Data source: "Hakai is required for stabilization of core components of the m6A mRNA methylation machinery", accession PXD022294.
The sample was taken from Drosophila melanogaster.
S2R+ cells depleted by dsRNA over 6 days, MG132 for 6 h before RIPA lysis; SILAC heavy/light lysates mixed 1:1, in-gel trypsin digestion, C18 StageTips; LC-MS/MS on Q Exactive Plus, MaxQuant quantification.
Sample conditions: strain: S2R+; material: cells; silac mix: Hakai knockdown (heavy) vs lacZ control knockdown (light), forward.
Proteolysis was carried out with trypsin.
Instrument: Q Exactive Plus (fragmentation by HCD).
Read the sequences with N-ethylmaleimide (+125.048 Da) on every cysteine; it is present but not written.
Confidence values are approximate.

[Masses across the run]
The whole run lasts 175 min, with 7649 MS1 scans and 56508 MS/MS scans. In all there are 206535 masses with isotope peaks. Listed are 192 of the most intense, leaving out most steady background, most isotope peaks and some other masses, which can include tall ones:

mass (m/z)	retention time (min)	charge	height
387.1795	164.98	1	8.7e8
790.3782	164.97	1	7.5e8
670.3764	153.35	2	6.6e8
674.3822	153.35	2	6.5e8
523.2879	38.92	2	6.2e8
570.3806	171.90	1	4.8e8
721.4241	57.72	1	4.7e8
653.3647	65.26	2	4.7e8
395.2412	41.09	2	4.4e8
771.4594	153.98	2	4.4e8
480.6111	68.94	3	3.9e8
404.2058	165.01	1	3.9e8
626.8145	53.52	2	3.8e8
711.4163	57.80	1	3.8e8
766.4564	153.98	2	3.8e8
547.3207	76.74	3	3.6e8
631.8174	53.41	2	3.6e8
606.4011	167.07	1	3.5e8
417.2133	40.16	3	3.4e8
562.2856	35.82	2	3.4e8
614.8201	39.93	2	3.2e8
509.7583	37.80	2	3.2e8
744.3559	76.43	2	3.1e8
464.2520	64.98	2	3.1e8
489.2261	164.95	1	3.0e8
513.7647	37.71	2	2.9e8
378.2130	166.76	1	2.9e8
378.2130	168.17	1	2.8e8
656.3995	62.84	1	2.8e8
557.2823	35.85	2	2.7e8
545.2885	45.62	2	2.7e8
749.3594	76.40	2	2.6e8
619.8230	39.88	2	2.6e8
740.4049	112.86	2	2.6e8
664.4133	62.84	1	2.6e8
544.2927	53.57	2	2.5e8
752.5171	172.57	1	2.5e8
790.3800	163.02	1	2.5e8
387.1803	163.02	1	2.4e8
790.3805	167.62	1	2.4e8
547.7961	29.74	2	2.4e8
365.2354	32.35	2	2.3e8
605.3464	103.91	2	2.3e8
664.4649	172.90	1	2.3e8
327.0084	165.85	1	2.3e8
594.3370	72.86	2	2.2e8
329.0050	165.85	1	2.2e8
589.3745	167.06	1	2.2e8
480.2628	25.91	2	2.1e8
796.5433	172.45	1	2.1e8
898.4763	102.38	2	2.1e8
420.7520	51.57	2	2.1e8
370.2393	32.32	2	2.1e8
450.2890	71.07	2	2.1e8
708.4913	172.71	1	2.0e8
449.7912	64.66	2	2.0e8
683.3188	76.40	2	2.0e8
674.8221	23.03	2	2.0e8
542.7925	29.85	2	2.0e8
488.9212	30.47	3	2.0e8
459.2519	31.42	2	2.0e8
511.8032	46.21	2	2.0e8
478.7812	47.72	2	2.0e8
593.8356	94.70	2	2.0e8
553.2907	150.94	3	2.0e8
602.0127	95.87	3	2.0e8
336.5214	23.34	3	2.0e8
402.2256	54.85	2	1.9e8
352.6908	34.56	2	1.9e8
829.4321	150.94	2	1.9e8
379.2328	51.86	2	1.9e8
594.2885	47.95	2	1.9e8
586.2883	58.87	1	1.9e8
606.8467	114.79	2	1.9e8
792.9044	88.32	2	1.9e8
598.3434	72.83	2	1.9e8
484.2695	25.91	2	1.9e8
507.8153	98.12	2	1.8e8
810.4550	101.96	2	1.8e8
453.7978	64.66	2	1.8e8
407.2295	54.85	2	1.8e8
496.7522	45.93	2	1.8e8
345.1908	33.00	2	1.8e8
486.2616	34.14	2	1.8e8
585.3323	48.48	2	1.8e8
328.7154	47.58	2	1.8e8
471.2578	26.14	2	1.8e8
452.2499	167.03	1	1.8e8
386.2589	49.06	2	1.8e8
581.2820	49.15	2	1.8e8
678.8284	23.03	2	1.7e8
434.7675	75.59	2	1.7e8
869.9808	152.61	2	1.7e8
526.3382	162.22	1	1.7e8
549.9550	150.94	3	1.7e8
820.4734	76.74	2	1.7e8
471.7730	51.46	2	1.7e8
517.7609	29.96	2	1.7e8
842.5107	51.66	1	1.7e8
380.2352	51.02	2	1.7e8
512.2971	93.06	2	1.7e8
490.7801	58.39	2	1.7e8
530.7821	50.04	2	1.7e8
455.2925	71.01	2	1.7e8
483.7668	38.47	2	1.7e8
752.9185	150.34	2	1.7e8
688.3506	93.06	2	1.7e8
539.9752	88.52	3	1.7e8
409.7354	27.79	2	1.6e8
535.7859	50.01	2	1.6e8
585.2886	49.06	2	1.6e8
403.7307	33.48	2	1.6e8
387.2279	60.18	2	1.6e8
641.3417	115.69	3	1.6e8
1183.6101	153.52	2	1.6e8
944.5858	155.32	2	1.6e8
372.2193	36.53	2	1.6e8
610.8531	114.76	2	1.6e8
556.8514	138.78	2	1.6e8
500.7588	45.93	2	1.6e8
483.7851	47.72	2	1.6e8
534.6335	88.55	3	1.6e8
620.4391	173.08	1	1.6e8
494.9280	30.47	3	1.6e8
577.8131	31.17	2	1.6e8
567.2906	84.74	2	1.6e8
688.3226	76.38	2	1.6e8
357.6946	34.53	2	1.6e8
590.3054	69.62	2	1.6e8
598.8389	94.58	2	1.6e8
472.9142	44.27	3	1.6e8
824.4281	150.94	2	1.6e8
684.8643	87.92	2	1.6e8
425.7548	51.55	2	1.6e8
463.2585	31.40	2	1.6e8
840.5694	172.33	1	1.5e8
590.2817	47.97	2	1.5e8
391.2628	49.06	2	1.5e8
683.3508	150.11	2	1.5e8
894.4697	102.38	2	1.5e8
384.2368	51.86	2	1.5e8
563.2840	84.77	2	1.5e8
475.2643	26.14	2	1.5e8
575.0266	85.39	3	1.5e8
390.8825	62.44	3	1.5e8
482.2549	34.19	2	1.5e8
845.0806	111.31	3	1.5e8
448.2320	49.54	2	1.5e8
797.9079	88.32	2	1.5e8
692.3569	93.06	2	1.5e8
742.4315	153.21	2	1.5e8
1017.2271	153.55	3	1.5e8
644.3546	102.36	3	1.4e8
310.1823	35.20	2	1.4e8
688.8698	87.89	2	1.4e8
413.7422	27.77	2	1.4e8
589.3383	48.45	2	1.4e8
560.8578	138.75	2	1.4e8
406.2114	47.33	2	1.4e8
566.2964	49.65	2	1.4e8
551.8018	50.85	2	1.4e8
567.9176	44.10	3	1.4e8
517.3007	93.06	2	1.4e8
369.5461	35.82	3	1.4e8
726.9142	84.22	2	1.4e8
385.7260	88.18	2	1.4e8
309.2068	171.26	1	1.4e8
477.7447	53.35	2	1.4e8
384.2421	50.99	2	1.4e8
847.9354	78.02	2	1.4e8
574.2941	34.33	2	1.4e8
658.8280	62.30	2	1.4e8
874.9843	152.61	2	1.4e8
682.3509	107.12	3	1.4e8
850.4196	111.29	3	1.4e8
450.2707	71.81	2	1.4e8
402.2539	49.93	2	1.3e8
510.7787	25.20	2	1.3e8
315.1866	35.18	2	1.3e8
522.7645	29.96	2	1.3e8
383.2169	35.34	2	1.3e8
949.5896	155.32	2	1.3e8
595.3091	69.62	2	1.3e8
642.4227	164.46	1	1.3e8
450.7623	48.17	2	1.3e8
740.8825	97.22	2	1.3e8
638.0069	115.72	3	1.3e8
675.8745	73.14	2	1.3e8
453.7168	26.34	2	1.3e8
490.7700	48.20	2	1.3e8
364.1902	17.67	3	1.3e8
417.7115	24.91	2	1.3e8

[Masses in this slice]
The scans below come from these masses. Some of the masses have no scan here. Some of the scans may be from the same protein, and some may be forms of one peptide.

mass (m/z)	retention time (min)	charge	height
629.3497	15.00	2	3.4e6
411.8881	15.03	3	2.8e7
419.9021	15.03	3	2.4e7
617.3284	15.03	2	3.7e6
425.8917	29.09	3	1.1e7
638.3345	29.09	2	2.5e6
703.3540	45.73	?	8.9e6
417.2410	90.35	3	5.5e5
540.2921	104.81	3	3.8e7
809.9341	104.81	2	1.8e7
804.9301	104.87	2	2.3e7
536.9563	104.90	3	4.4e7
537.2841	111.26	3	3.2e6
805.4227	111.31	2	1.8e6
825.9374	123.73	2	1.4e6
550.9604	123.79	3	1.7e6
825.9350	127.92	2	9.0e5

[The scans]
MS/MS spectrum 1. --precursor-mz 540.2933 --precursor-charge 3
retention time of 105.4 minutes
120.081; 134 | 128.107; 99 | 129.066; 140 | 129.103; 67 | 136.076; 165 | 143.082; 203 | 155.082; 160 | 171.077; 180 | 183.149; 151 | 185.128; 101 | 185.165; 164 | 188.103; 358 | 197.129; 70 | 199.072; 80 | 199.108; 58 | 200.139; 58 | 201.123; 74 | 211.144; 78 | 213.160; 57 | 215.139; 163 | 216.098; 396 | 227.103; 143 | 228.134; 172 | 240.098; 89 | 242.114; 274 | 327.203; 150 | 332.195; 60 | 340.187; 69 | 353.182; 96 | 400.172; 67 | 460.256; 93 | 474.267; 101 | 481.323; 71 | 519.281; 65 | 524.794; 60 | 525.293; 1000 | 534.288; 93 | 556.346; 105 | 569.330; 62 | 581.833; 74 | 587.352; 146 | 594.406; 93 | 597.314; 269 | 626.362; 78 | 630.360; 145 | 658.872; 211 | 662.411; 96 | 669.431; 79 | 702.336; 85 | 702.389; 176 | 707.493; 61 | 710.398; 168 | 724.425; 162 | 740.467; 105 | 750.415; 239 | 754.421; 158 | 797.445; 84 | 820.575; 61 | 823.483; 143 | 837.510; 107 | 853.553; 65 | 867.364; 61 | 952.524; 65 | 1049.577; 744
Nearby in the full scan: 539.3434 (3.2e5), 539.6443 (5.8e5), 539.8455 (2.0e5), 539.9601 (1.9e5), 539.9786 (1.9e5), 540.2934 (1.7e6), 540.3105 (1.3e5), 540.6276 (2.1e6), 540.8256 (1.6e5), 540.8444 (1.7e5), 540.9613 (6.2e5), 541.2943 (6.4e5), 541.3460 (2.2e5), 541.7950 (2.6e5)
Assigned peaks: y8++ = 525.29, y8 = 1049.58, b2 = 216.10, a2 = 188.10, internal SGP = 242.11, y4 = 597.31, y11++ = 658.87, y12++ = 702.39, y5 = 710.40, internal GP = 155.08, internal PL-CO = 183.15, y10++ = 630.36, y6 = 823.48, internal PE = 227.10, immonium F = 120.08, y1 = 185.13, y3 = 460.26, precursor-H2O+++ = 534.29, b2-NH3 = 199.07, internal PL = 211.14, y9++ = 581.83, internal LPE = 340.19, y7 = 952.52, y2 = 332.20, internal PE-CO = 199.11
Sequence: NTSGPLPEIIHQFR[Label:13C(6)15N(4)] (confidence 99%)

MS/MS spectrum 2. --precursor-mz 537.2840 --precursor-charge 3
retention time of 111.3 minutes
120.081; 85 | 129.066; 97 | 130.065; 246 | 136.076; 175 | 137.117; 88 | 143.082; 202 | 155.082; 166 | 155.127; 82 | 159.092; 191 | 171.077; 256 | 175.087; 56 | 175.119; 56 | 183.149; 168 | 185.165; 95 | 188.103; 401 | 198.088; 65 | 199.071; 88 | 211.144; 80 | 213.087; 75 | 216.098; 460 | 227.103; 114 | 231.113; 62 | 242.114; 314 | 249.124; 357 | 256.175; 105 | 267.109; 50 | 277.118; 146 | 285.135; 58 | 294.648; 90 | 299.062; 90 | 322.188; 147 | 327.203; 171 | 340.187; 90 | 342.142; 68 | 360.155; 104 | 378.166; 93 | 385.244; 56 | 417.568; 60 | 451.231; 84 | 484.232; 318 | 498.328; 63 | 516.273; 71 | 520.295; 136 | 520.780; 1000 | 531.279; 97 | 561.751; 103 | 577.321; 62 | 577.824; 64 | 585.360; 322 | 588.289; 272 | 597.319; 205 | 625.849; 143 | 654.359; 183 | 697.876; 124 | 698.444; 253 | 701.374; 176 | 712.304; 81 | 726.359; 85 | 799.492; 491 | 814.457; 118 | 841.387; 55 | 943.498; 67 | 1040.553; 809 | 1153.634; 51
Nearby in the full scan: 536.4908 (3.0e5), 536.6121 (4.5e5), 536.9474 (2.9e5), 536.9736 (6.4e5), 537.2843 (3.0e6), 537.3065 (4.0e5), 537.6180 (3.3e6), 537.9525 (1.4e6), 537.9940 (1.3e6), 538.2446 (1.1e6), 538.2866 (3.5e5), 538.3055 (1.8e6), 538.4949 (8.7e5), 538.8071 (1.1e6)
Against scan 1, this peptide measures about 9.03 Da lighter. The peaks in common include that scan's b2. Moved by the same mass: that scan's y3 to 451.23, y4 to 588.29, y5 to 701.37, y6 to 814.46, y7 to 943.50.
Assigned peaks: y8++ = 520.78, y8 = 1040.55, b2 = 216.10, a2 = 188.10, internal Q[Deamidated]F-CO = 249.12, internal SGP = 242.11, y4 = 588.29, y11++ = 654.36, y5 = 701.37, internal PL-CO = 183.15, internal GP = 155.08, y2 = 322.19, internal Q[Deamidated]F = 277.12, y10++ = 625.85, y12++ = 697.88, y6 = 814.46, internal PE = 227.10, b4 = 360.16, precursor-H2O+++ = 531.28, y4++ = 294.65, internal LPE = 340.19, b2-NH3 = 199.07, immonium F = 120.08, y3 = 451.23, internal PL = 211.14, b4-H2O = 342.14, y7 = 943.50, b2-H2O = 198.09, y9++ iso1 = 577.82, y9++ = 577.32, y1 = 175.12, y9 = 1153.63, internal HQ[Deamidated] = 267.11
Sequence: NTSGPLPEIIHQ[Deamidated]FR (confidence 99%)

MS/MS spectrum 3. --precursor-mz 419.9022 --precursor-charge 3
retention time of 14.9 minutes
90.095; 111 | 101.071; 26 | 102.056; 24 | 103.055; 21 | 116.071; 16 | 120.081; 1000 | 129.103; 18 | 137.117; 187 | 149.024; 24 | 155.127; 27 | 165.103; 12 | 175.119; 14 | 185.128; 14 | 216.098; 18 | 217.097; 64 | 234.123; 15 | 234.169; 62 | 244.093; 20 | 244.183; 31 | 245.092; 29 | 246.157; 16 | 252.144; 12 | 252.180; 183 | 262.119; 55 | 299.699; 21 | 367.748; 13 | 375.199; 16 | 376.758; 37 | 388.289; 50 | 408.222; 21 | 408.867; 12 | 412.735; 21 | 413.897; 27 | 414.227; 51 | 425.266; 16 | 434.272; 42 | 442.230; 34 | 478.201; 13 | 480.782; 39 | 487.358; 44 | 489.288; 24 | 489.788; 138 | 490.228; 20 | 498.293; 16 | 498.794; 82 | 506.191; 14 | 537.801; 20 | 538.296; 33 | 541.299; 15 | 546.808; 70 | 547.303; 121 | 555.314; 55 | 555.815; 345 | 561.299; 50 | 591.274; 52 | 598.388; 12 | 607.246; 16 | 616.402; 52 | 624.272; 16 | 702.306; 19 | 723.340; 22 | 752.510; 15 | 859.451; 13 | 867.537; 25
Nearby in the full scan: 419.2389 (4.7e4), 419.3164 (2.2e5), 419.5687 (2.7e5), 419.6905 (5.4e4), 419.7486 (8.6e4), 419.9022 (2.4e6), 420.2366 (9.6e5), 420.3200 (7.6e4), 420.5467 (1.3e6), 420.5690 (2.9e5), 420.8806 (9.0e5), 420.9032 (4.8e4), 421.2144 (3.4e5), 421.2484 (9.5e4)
Assigned peaks: immonium F = 120.08, y9++ = 555.82, y1-H2O = 137.12, y2 = 252.18, y8-H2O++ = 489.79, y9-NH3++ = 547.30, y8++ = 498.79, y9-H2O++ = 546.81, y2-H2O = 234.17, b2 = 262.12, y5 = 616.40, precursor-NH3+++ = 414.23, y3 = 388.29, y4 = 487.36, y7++ = 434.27, y6++ = 376.76, y4++ = 244.18, b2-NH3 = 245.09, precursor-H2O+++ = 413.90, y1 = 155.13, y7 = 867.54, immonium E = 102.06, y5-H2O++ = 299.70, internal NE = 244.09, internal NE-CO = 216.10, y7-H2O++ = 425.27, y6 = 752.51, a2 = 234.12, b4 = 506.19, internal DK[Label:13C(6)15N(2)] = 252.14, y5-H2O = 598.39
Sequence: FNEDK[Label:13C(6)15N(2)]EVK[Label:13C(6)15N(2)]PK[Label:13C(6)15N(2)] (confidence 99%)

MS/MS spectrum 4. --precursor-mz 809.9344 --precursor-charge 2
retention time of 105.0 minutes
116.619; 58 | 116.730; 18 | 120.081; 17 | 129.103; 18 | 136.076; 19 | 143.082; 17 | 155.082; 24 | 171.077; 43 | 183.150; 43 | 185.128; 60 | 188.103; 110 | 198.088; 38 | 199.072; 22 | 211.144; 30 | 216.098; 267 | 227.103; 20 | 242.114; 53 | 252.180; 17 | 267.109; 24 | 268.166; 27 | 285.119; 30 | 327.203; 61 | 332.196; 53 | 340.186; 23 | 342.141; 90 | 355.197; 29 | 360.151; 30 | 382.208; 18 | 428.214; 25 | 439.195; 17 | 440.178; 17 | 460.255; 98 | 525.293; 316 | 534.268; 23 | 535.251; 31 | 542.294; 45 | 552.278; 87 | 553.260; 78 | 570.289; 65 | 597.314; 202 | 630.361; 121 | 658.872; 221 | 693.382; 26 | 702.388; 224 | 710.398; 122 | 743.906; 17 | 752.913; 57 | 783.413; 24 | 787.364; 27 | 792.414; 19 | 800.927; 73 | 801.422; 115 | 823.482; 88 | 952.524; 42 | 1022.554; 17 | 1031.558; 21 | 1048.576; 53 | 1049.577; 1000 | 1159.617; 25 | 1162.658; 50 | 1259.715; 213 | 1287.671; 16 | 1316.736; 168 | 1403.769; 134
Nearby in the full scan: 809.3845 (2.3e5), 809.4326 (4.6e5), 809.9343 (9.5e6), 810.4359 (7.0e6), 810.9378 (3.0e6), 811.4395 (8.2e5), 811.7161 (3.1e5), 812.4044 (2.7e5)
Same neutral mass as scan 1, in a different charge state and at about the same time. Shared peaks include scan 1's y5, y6, y7, y8, y8++, y10++, y11++ and y12++.
Assigned peaks: y8 = 1049.58, y8++ = 525.29, b2 = 216.10, y12++ = 702.39, y11++ = 658.87, y10 = 1259.72, y4 = 597.31, y11 = 1316.74, y12 = 1403.77, y5 = 710.40, y10++ = 630.36, precursor-NH3++ = 801.42, a2 = 188.10, y3 = 460.26, b4-H2O = 342.14, y6 = 823.48, b6-H2O = 552.28, b6-NH3 = 553.26, precursor-H2O++ = 800.93, b6 = 570.29, y1 = 185.13, y13++ = 752.91, y2 = 332.20, internal SGP = 242.11, y9 = 1162.66, a6 = 542.29, internal PL-CO = 183.15, y7 = 952.52, b2-H2O = 198.09, internal PL = 211.14, b4 = 360.15, b3-H2O = 285.12, internal SGPL = 355.20, internal GPL = 268.17, b11 = 1159.62, internal GP = 155.08, internal LPE = 340.19, b2-NH3 = 199.07, y8-H2O = 1031.56, internal PE = 227.10, b10 = 1022.55, b5-NH3 = 440.18, immonium F = 120.08, b5-H2O = 439.20, y13-H2O++ = 743.91, b12 = 1287.67
Sequence: NTSGPLPEIIHQFR[Label:13C(6)15N(4)] (confidence 99%)

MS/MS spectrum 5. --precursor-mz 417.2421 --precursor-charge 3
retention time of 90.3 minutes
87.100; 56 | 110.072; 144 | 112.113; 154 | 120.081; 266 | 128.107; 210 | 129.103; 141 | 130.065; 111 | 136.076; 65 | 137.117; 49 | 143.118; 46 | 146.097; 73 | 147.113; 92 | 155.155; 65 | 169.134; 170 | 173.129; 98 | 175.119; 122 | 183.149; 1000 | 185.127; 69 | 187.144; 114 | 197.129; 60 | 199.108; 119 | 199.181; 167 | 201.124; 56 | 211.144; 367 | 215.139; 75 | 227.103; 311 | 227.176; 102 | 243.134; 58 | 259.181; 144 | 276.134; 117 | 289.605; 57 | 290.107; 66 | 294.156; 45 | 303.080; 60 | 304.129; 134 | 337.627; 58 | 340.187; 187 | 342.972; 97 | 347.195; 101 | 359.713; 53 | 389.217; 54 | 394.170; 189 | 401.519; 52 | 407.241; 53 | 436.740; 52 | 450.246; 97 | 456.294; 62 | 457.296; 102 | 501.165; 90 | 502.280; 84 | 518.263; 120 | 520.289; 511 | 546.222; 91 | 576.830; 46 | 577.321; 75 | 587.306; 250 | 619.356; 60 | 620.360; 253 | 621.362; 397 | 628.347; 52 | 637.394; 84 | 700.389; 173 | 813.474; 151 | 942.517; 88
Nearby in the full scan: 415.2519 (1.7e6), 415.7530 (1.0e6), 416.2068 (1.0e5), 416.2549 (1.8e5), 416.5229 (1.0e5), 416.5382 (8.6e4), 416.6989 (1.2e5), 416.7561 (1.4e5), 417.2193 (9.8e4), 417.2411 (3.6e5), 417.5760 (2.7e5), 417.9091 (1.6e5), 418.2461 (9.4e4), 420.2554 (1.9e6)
Assigned peaks: a2 = 183.15, y8++ = 520.29, b2 = 211.14, immonium F = 120.08, y4 = 587.31, internal LPE = 340.19, y5 = 700.39, y6 = 813.47, immonium H = 110.07, y1 = 175.12, y8+++ = 347.20, y3 = 450.25, y7 = 942.52, y6++ = 407.24, y9++ = 576.83, y4++ = 294.16
Sequence: PLPEIIHQFR (confidence 99%)

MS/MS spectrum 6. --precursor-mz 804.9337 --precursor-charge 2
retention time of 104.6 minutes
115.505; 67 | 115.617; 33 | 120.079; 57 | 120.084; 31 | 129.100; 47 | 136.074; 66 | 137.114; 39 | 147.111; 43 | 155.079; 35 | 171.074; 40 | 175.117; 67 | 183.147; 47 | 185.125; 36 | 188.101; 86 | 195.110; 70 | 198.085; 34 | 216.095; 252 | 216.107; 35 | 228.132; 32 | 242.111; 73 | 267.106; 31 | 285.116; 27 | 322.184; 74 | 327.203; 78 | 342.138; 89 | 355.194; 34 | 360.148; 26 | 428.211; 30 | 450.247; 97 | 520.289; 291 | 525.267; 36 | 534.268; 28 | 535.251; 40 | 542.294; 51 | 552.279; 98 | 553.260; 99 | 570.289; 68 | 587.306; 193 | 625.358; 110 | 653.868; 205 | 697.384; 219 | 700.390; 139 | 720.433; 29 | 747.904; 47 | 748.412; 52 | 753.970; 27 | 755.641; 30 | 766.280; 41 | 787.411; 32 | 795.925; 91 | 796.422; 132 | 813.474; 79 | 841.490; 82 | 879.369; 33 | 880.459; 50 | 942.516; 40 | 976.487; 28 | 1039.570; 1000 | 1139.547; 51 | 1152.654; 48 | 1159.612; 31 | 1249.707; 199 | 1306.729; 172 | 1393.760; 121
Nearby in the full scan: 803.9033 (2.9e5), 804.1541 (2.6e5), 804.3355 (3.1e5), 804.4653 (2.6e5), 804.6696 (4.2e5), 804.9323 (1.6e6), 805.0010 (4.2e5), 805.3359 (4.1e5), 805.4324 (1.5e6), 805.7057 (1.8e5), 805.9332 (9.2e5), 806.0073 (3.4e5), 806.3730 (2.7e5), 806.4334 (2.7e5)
Relative to scan 2, this peptide measures about 0.98 Da lighter. The peaks in common include that scan's b2, b4, y1 and y2. Shifted by that mass: that scan's y3 to 450.25, y4 to 587.31, y5 to 700.39, y6 to 813.47, y7 to 942.52.
Assigned peaks: y8 = 1039.57, y8++ = 520.29, b2 = 216.10, y12++ = 697.38, y11++ = 653.87, y10 = 1249.71, y4 = 587.31, y11 = 1306.73, y5 = 700.39, precursor-NH3++ = 796.42, y12 = 1393.76, y10++ = 625.36, b6-NH3 = 553.26, b6-H2O = 552.28, y3 = 450.25, precursor-H2O++ = 795.93, b4-H2O = 342.14, a2 = 188.10, y6 = 813.47, y2 = 322.18, b6 = 570.29, y1 = 175.12, immonium F = 120.08, y13++ iso1 = 748.41, a6 = 542.29, y9 = 1152.65, y13++ = 747.90, y7 = 942.52, b2-H2O = 198.09, b11 = 1159.61, b3-H2O = 285.12, b4 = 360.15
Sequence: NTSGPLPEIIHQFR (confidence 99%)

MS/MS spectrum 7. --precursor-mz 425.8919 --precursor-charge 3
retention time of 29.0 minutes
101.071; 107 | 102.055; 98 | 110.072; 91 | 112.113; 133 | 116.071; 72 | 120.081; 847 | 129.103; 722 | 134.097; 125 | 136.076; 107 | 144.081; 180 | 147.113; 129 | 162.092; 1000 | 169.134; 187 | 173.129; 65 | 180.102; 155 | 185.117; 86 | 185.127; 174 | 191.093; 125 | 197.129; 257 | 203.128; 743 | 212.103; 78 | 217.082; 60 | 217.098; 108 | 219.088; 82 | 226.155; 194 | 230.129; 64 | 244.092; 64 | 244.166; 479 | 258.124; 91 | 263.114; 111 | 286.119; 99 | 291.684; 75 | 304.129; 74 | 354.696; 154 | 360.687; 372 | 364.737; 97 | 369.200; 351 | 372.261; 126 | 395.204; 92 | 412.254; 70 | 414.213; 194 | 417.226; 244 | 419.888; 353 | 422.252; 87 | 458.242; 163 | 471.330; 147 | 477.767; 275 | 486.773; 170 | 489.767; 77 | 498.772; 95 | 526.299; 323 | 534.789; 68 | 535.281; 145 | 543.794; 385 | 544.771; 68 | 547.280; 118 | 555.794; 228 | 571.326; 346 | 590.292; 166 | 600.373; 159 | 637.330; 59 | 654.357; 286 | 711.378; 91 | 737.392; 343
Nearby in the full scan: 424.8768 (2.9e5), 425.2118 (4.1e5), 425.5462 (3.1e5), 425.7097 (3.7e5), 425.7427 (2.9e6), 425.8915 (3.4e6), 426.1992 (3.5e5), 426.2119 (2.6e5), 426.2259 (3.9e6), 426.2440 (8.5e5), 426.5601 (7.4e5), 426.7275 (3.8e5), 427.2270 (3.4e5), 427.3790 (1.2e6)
Assigned peaks: a1 = 162.09, immonium F = 120.08, y1-H2O = 129.10, y2 = 244.17, y9++ = 543.79, precursor-H2O+++ = 419.89, y8-H2O++ = 477.77, y2-H2O = 226.16, y8++ = 486.77, y5 = 600.37, y4 = 471.33, y9-NH3++ = 535.28, y1 = 147.11, y3 = 372.26, b2-H2O = 286.12, immonium E = 102.06, y6++ = 364.74, y7++ = 422.25, y5-H2O++ = 291.68, b2 = 304.13, y9-H2O++ = 534.79
Sequence: [Acetyl]-FNEDKEVKPK (confidence 85%) or other (confidence 15%)

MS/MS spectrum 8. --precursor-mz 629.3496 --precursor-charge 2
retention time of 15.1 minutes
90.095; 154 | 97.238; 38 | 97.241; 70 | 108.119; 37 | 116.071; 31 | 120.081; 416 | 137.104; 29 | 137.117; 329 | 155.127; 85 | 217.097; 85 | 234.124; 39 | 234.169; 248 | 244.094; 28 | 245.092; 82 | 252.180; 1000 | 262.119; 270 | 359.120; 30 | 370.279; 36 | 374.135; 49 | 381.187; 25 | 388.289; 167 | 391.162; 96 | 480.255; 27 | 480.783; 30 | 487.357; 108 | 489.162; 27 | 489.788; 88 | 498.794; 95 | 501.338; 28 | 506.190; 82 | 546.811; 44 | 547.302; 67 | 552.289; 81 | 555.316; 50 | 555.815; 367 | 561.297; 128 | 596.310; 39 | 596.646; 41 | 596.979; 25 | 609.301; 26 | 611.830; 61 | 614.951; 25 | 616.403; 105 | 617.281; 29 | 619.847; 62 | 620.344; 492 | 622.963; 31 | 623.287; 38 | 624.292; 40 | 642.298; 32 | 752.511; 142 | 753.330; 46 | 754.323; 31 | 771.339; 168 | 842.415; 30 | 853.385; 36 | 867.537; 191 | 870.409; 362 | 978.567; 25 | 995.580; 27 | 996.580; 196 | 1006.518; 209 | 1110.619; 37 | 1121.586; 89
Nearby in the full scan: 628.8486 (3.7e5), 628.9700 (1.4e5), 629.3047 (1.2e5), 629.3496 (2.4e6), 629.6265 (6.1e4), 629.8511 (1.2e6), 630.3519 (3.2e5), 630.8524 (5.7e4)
Same neutral mass as scan 3, in a different charge state and at about the same time. The peaks in common include that scan's y2, y3, y4, y5, y6, y7, y8++ and y9++.
Assigned peaks: y2 = 252.18, precursor-H2O++ = 620.34, immonium F = 120.08, y9++ = 555.82, b7 = 870.41, y1-H2O = 137.12, b2 = 262.12, y2-H2O = 234.17, b8 = 1006.52, y8 = 996.58, y7 = 867.54, b6 = 771.34, y3 = 388.29, y6 = 752.51, y4 = 487.36, y5 = 616.40, b3 = 391.16, y8++ = 498.79, y8-H2O++ = 489.79, y1 = 155.13, b4 = 506.19, b2-NH3 = 245.09, b9++ = 552.29, y9-NH3++ = 547.30, b3-NH3 = 374.14, b6-H2O = 753.33, y9-H2O++ = 546.81, b5-H2O = 624.29, a2 = 234.12, y9 = 1110.62, b7-NH3 = 853.39, y3-H2O = 370.28, b5 = 642.30, a7 = 842.42, internal NED = 359.12, internal NE = 244.09, internal K[Label:13C(6)15N(2)]EVK[Label:13C(6)15N(2)] = 501.34, b4-NH3 = 489.16, internal DK[Label:13C(6)15N(2)]EV = 480.26, internal EDK[Label:13C(6)15N(2)] = 381.19, y8-H2O = 978.57
Sequence: FNEDK[Label:13C(6)15N(2)]EVK[Label:13C(6)15N(2)]PK[Label:13C(6)15N(2)] (confidence 99%)

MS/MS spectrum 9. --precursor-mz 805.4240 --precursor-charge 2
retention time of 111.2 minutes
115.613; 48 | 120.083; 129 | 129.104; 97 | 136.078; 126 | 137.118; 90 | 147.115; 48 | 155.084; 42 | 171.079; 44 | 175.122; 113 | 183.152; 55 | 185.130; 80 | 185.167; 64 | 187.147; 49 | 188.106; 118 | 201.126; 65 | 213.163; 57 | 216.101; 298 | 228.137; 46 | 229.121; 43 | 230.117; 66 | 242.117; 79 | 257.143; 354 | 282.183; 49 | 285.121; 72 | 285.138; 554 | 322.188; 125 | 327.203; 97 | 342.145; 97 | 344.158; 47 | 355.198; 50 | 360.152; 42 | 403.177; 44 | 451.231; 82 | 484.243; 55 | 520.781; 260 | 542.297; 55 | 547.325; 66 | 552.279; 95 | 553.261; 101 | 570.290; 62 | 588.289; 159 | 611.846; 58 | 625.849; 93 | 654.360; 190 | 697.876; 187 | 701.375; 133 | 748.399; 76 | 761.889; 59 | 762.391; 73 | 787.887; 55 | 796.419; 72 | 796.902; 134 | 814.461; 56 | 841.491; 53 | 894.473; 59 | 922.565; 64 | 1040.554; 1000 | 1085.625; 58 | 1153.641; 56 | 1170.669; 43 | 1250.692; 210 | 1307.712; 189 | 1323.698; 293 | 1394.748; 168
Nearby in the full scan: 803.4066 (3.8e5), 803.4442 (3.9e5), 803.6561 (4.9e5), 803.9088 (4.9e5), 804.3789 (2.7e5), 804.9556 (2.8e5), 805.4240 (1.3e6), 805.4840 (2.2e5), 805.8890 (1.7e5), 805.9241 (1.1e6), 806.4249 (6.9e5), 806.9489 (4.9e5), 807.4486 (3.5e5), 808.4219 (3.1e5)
Same neutral mass as scan 2, in a different charge state and at about the same time. Recurring here: scan 2's y5, y6, y8, y8++, y9, y10++, y11++ and y12++.
Assigned peaks: y8 = 1040.55, b2 = 216.10, y8++ = 520.78, y10 = 1250.69, y11++ = 654.36, y11 = 1307.71, y12++ = 697.88, y12 = 1394.75, y4 = 588.29, precursor-NH3++ = 796.90, y5 = 701.38, immonium F = 120.08, y2 = 322.19, a2 = 188.11, y1 = 175.12, b6-NH3 = 553.26, b4-H2O = 342.15, b6-H2O = 552.28, y10++ = 625.85, y3 = 451.23, y13++ = 748.40, precursor-H2O++ = 796.42, b3-H2O = 285.12, b6 = 570.29, y6 = 814.46, y9 = 1153.64, a6 = 542.30, internal SGPL = 355.20, b4 = 360.15
Sequence: NTSGPLPEIIHQ[Deamidated]FR (confidence 99%)

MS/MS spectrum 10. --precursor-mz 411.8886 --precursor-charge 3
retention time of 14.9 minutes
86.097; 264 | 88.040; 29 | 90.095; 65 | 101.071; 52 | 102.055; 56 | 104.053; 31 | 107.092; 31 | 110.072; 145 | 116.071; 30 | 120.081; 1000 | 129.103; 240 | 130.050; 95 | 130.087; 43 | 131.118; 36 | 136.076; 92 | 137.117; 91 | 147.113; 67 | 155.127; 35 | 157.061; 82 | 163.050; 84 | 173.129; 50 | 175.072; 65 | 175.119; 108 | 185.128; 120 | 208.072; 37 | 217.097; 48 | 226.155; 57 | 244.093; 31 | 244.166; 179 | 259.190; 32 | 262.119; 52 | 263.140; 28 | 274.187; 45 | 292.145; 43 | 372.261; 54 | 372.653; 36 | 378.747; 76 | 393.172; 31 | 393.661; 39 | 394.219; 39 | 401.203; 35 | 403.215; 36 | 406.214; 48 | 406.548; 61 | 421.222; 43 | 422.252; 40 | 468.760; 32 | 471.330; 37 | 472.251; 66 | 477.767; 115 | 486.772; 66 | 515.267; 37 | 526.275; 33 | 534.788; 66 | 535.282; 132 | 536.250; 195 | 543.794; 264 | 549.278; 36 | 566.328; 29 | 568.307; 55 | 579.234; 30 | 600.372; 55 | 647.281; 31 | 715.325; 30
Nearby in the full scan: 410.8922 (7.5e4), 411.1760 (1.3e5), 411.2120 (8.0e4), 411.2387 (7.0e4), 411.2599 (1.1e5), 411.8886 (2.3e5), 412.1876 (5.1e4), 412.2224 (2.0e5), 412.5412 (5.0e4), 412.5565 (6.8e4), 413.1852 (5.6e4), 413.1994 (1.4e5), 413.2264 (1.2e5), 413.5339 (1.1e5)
Compared with scan 8, the neutral mass is about 24.04 Da lighter. Recurring here: scan 8's b2. Shifted by that mass, divided by the ion's charge: that scan's y8++ to 486.77, y9++ to 543.79.
Assigned peaks: immonium F = 120.08, y9++ = 543.79, y1-H2O = 129.10, y2 = 244.17, y9-NH3++ = 535.28, y8-H2O++ = 477.77, y1 = 147.11, y9-H2O++ = 534.79, y8++ = 486.77, precursor-NH3+++ iso1 = 406.55, y2-H2O = 226.16, immonium E = 102.06, y5 = 600.37, y3 = 372.26, b2 = 262.12, precursor-NH3+++ = 406.21, y1-NH3 = 130.09, y7++ = 422.25, y4 = 471.33, internal NE = 244.09, immonium D = 88.04
Sequence: FNEDKEVKPK (confidence 99%)

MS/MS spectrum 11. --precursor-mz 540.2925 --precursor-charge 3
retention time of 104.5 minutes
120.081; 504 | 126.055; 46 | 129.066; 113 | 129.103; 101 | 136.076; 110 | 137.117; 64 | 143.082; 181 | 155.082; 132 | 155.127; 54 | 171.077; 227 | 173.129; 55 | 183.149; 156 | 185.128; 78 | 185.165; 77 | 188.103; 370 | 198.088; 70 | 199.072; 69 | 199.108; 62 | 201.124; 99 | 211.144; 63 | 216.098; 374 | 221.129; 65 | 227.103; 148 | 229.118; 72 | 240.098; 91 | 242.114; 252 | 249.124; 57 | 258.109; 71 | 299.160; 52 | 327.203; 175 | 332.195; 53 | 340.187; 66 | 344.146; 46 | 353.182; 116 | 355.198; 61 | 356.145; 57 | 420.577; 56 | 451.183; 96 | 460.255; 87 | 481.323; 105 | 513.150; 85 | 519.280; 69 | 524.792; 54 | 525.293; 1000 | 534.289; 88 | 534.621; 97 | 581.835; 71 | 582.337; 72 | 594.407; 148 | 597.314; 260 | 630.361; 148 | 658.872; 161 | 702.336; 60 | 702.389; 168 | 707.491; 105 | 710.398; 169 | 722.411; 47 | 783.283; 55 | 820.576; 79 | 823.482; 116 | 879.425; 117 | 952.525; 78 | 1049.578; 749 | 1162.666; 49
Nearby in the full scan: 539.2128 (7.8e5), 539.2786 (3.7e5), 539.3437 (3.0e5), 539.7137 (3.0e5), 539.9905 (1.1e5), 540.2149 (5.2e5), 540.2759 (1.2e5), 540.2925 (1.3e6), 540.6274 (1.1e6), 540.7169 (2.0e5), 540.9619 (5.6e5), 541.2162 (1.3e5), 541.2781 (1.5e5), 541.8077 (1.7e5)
The same neutral mass as scan 4, at another charge. Recurring here: scan 4's y6, y7, y8, y8++, y9, y10++, y11++ and y12++.
Assigned peaks: y8++ = 525.29, y8 = 1049.58, immonium F = 120.08, b2 = 216.10, a2 = 188.10, y4 = 597.31, internal SGP = 242.11, y5 = 710.40, y12++ = 702.39, y11++ = 658.87, internal PL-CO = 183.15, y10++ = 630.36, internal PE = 227.10, internal GP = 155.08, y6 = 823.48, precursor-NH3+++ = 534.62, precursor-H2O+++ = 534.29, y3 = 460.26, y1 = 185.13, y7 = 952.53, y9++ iso1 = 582.34, y9++ = 581.84, b2-H2O = 198.09, b2-NH3 = 199.07, internal LPE = 340.19, internal PL = 211.14, internal PE-CO = 199.11, internal SGPL = 355.20, y2 = 332.20, y4++ = 299.16, y9 = 1162.67
Sequence: NTSGPLPEIIHQFR[Label:13C(6)15N(4)] (confidence 99%)

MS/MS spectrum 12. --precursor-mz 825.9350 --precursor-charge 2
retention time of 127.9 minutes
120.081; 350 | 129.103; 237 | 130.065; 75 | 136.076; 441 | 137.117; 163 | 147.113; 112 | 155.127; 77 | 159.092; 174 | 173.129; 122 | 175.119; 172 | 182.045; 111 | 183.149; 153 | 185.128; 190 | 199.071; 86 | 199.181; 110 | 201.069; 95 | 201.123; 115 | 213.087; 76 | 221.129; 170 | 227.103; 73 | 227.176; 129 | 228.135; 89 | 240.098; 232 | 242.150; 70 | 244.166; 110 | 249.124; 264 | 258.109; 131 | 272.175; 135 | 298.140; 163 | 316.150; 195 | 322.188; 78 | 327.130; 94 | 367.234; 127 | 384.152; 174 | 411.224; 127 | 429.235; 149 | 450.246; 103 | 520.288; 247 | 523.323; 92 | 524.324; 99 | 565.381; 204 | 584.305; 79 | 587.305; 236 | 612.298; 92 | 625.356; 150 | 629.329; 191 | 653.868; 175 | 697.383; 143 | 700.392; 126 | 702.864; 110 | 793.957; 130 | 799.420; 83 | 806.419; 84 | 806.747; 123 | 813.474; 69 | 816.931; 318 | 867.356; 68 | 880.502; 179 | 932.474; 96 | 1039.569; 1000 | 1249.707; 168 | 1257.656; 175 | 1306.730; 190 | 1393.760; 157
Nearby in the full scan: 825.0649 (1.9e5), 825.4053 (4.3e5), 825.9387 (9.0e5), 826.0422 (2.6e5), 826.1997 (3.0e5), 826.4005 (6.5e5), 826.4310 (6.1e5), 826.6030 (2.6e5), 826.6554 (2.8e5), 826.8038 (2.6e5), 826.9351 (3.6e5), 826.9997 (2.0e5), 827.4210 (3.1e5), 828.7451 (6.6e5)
Compared with scan 6, this peptide measures about 42.00 Da heavier. Recurring here: that scan's y8, y8++, y10, y10++, y11, y11++, y12 and y12++. Moved by the same mass: scan 6's b6 to 612.30.
Assigned peaks: y8 = 1039.57, immonium F = 120.08, precursor-H2O++ = 816.93, y8++ = 520.29, y4 = 587.31, b2-H2O = 240.10, y11 = 1306.73, y11++ = 653.87, b4-H2O = 384.15, y1 = 175.12, y10 = 1249.71, y12 = 1393.76, y10++ = 625.36, y12++ = 697.38, b2 = 258.11, internal II = 227.18, y5 = 700.39, internal II-CO = 199.18, y3 = 450.25, b3-H2O = 327.13, b6 = 612.30, a6 = 584.31, y2 = 322.19, internal PE = 227.10, y6 = 813.47
Sequence: [Acetyl]-NTSGPLPEIIHQFR (confidence 85%) or other (confidence 15%)

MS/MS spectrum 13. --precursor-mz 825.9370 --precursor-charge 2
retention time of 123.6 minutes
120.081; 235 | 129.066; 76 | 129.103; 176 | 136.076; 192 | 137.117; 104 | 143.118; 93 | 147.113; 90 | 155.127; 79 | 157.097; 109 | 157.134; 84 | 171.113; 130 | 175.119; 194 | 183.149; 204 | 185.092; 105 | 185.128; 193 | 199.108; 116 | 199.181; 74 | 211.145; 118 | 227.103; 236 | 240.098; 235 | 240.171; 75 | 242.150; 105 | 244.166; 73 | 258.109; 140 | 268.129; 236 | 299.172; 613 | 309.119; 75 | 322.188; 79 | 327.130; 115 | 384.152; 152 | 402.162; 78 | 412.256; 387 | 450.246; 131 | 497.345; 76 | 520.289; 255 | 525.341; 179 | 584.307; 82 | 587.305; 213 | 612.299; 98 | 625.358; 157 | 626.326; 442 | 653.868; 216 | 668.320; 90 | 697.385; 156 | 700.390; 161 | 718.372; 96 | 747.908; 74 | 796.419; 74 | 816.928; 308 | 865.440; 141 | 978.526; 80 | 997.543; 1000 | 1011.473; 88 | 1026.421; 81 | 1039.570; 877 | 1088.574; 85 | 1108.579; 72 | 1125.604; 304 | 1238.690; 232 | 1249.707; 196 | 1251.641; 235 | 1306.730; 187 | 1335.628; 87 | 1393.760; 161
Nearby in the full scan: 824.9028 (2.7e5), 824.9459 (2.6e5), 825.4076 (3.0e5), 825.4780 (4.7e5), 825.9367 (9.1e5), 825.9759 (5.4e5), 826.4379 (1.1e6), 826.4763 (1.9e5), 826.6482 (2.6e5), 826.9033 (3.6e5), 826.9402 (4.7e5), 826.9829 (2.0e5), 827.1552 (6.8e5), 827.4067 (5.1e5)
Same precursor as scan 12, but 4 min earlier. Shared peaks include that scan's y8, y8++, y10, y10++, y11, y11++, y12 and y12++.
Assigned peaks: y8 = 1039.57, precursor-H2O++ = 816.93, y8++ = 520.29, b2-H2O = 240.10, immonium F = 120.08, y11++ = 653.87, y4 = 587.31, y10 = 1249.71, y1 = 175.12, y11 = 1306.73, y5 = 700.39, y12 = 1393.76, y10++ = 625.36, y12++ = 697.39, b4-H2O = 384.15, b2 = 258.11, y3 = 450.25, b3-H2O = 327.13, b6 = 612.30, a6 = 584.31, y2 = 322.19, b4 = 402.16, a1 = 129.07, y13++ = 747.91
Sequence: [Acetyl]-NTSGPLPEIIHQFR (confidence 85%) or other (confidence 15%)

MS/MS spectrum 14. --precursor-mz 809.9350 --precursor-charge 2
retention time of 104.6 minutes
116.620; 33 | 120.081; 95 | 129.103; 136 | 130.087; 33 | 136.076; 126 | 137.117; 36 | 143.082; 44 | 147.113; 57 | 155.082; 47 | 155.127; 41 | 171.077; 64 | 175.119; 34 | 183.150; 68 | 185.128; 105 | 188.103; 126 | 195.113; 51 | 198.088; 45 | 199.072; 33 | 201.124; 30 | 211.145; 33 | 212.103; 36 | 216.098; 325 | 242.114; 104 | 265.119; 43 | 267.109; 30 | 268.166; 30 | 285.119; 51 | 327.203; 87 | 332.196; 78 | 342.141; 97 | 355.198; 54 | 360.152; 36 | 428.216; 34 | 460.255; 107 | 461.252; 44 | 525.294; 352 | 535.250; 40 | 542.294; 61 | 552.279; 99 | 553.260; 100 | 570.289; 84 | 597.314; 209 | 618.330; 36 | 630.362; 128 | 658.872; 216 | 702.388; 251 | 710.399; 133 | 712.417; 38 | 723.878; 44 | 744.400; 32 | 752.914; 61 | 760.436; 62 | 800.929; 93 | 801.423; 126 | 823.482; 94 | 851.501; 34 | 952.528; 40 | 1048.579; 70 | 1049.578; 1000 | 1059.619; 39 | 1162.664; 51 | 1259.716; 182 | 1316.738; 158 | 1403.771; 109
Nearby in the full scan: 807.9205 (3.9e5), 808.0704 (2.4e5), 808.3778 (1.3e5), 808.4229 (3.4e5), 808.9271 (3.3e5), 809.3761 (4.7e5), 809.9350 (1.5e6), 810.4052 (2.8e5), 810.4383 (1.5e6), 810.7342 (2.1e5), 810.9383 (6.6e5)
Same neutral mass as scan 11, in a different charge state and at about the same time. The peaks in common include scan 11's y6, y7, y8, y8++, y9, y10++, y11++ and y12++.
Assigned peaks: y8 = 1049.58, y8++ = 525.29, b2 = 216.10, y12++ = 702.39, y11++ = 658.87, y4 = 597.31, y10 = 1259.72, y11 = 1316.74, y5 = 710.40, y10++ = 630.36, precursor-NH3++ = 801.42, a2 = 188.10, y12 = 1403.77, y3 = 460.26, y1 = 185.13, internal SGP = 242.11, b6-NH3 = 553.26, b6-H2O = 552.28, b4-H2O = 342.14, immonium F = 120.08, y6 = 823.48, precursor-H2O++ = 800.93, b6 = 570.29, y2 = 332.20, internal PL-CO = 183.15, a6 = 542.29, y13++ = 752.91, internal SGPL = 355.20, y9 = 1162.66, b3-H2O = 285.12, internal GP = 155.08, b2-H2O = 198.09, y7 = 952.53, b4 = 360.15, internal PL = 211.15, b2-NH3 = 199.07, y13-NH3++ = 744.40, internal GPL = 268.17
Sequence: NTSGPLPEIIHQFR[Label:13C(6)15N(4)] (confidence 99%)

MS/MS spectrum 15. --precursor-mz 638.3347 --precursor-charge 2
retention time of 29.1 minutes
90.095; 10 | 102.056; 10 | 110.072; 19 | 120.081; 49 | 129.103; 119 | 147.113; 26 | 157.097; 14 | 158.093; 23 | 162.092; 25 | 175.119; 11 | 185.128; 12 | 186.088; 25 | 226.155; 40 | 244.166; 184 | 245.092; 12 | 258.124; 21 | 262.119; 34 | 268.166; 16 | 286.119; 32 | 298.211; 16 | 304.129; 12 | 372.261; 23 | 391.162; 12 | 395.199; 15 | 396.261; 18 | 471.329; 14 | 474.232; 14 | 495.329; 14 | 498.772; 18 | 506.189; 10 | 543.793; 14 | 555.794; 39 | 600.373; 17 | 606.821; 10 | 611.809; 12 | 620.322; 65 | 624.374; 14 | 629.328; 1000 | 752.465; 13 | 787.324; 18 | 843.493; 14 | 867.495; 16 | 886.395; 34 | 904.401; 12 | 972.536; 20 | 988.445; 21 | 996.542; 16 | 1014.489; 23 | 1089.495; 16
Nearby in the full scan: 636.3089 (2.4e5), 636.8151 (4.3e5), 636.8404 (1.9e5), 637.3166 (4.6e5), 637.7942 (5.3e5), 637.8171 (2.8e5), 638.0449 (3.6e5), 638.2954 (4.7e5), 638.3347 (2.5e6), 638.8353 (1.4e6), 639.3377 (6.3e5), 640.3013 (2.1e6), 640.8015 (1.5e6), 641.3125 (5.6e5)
The same neutral mass as scan 7, at another charge and at about the same time. Shared peaks include scan 7's b2, y1, y2, y3, y4, y5 and y9++.
Assigned peaks: precursor-H2O++ = 629.33, y2 = 244.17, y1-H2O = 129.10, immonium F = 120.08, y2-H2O = 226.16, b7-H2O = 886.40, b2-H2O = 286.12, y1 = 147.11, a1 = 162.09, y3 = 372.26, b8-H2O = 1014.49, y8 = 972.54, b6-H2O = 787.32, y5 = 600.37, y4 = 471.33, y7 = 843.49, y9++ = 543.79, b2 = 304.13, b7 = 904.40, immonium E = 102.06
Sequence: [Acetyl]-FNEDKEVKPK (confidence 85%) or other (confidence 15%)

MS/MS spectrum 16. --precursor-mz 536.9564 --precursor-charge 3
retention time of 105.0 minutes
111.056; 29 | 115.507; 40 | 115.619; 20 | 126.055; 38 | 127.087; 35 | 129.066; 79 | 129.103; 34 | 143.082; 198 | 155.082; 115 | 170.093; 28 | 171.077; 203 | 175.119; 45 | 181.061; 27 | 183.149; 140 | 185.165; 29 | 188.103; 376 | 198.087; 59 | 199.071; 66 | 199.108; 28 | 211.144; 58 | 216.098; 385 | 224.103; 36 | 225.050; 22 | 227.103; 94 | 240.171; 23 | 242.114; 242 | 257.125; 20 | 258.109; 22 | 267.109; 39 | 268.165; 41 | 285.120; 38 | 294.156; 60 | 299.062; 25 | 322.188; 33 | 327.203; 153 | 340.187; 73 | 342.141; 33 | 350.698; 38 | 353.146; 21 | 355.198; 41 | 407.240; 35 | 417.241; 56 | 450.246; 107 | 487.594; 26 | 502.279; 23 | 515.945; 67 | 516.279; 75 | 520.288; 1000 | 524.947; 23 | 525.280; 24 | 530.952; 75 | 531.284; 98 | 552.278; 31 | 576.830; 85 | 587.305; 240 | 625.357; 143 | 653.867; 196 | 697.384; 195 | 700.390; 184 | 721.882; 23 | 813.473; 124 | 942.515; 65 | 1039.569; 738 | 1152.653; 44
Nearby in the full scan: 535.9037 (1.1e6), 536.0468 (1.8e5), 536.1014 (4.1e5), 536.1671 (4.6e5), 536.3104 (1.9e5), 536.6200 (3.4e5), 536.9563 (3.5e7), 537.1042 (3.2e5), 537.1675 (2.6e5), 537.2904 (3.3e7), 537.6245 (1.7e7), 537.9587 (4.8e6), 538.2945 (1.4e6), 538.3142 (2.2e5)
Same neutral mass as scan 6, in a different charge state and at about the same time. The peaks in common include scan 6's y6, y7, y8, y8++, y9, y10++, y11++ and y12++.
Assigned peaks: y8++ = 520.29, y8 = 1039.57, b2 = 216.10, a2 = 188.10, internal SGP = 242.11, y4 = 587.31, y11++ = 653.87, y12++ = 697.38, y5 = 700.39, y10++ = 625.36, internal PL-CO = 183.15, y6 = 813.47, internal GP = 155.08, y3 = 450.25, precursor-NH3+++ = 531.28, internal PE = 227.10, y9++ = 576.83, precursor-H2O+++ = 530.95, internal LPE = 340.19, b2-NH3 = 199.07, y7 = 942.52, y4++ = 294.16, b2-H2O = 198.09, internal PL = 211.14, y1 = 175.12, y9 = 1152.65, internal SGPL = 355.20, internal GPL = 268.17, y5++ = 350.70, b3-H2O = 285.12, internal SGP-H2O = 224.10, y6++ = 407.24, internal GP-CO = 127.09, y2 = 322.19, b4-H2O = 342.14, b6-H2O = 552.28, internal PE-CO = 199.11
Sequence: NTSGPLPEIIHQFR (confidence 99%)

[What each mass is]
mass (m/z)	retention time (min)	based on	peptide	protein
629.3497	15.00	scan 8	FNEDK[Label:13C(6)15N(2)]EVK[Label:13C(6)15N(2)]PK[Label:13C(6)15N(2)]	OstDelta
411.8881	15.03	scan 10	FNEDKEVKPK	OstDelta
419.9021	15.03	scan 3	FNEDK[Label:13C(6)15N(2)]EVK[Label:13C(6)15N(2)]PK[Label:13C(6)15N(2)]	OstDelta
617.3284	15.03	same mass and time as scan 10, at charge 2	FNEDKEVKPK	OstDelta
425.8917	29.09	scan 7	[Acetyl]-FNEDKEVKPK	OstDelta
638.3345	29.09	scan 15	[Acetyl]-FNEDKEVKPK	OstDelta
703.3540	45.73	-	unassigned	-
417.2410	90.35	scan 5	PLPEIIHQFR	OstDelta
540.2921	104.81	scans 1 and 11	NTSGPLPEIIHQFR[Label:13C(6)15N(4)]	OstDelta
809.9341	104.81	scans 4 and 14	NTSGPLPEIIHQFR[Label:13C(6)15N(4)]	OstDelta
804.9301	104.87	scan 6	NTSGPLPEIIHQFR	OstDelta
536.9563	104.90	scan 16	NTSGPLPEIIHQFR	OstDelta
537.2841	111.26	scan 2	NTSGPLPEIIHQ[Deamidated]FR	OstDelta
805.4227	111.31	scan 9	NTSGPLPEIIHQ[Deamidated]FR	OstDelta
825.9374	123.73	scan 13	[Acetyl]-NTSGPLPEIIHQFR	OstDelta
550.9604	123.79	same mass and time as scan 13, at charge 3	[Acetyl]-NTSGPLPEIIHQFR	OstDelta
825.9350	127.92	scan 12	[Acetyl]-NTSGPLPEIIHQFR	OstDelta

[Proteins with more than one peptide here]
- Scans 1, 2, 3, 4, 5, 6, 7, 8, 9, 10, 11, 12, 13, 14, 15 and 16: 3 peptides of Dolichyl-diphosphooligosaccharide--protein glycosyltransferase subunit 2 (OstDelta, Q7K110). These scans cover residues 507-530 of its 634 residues.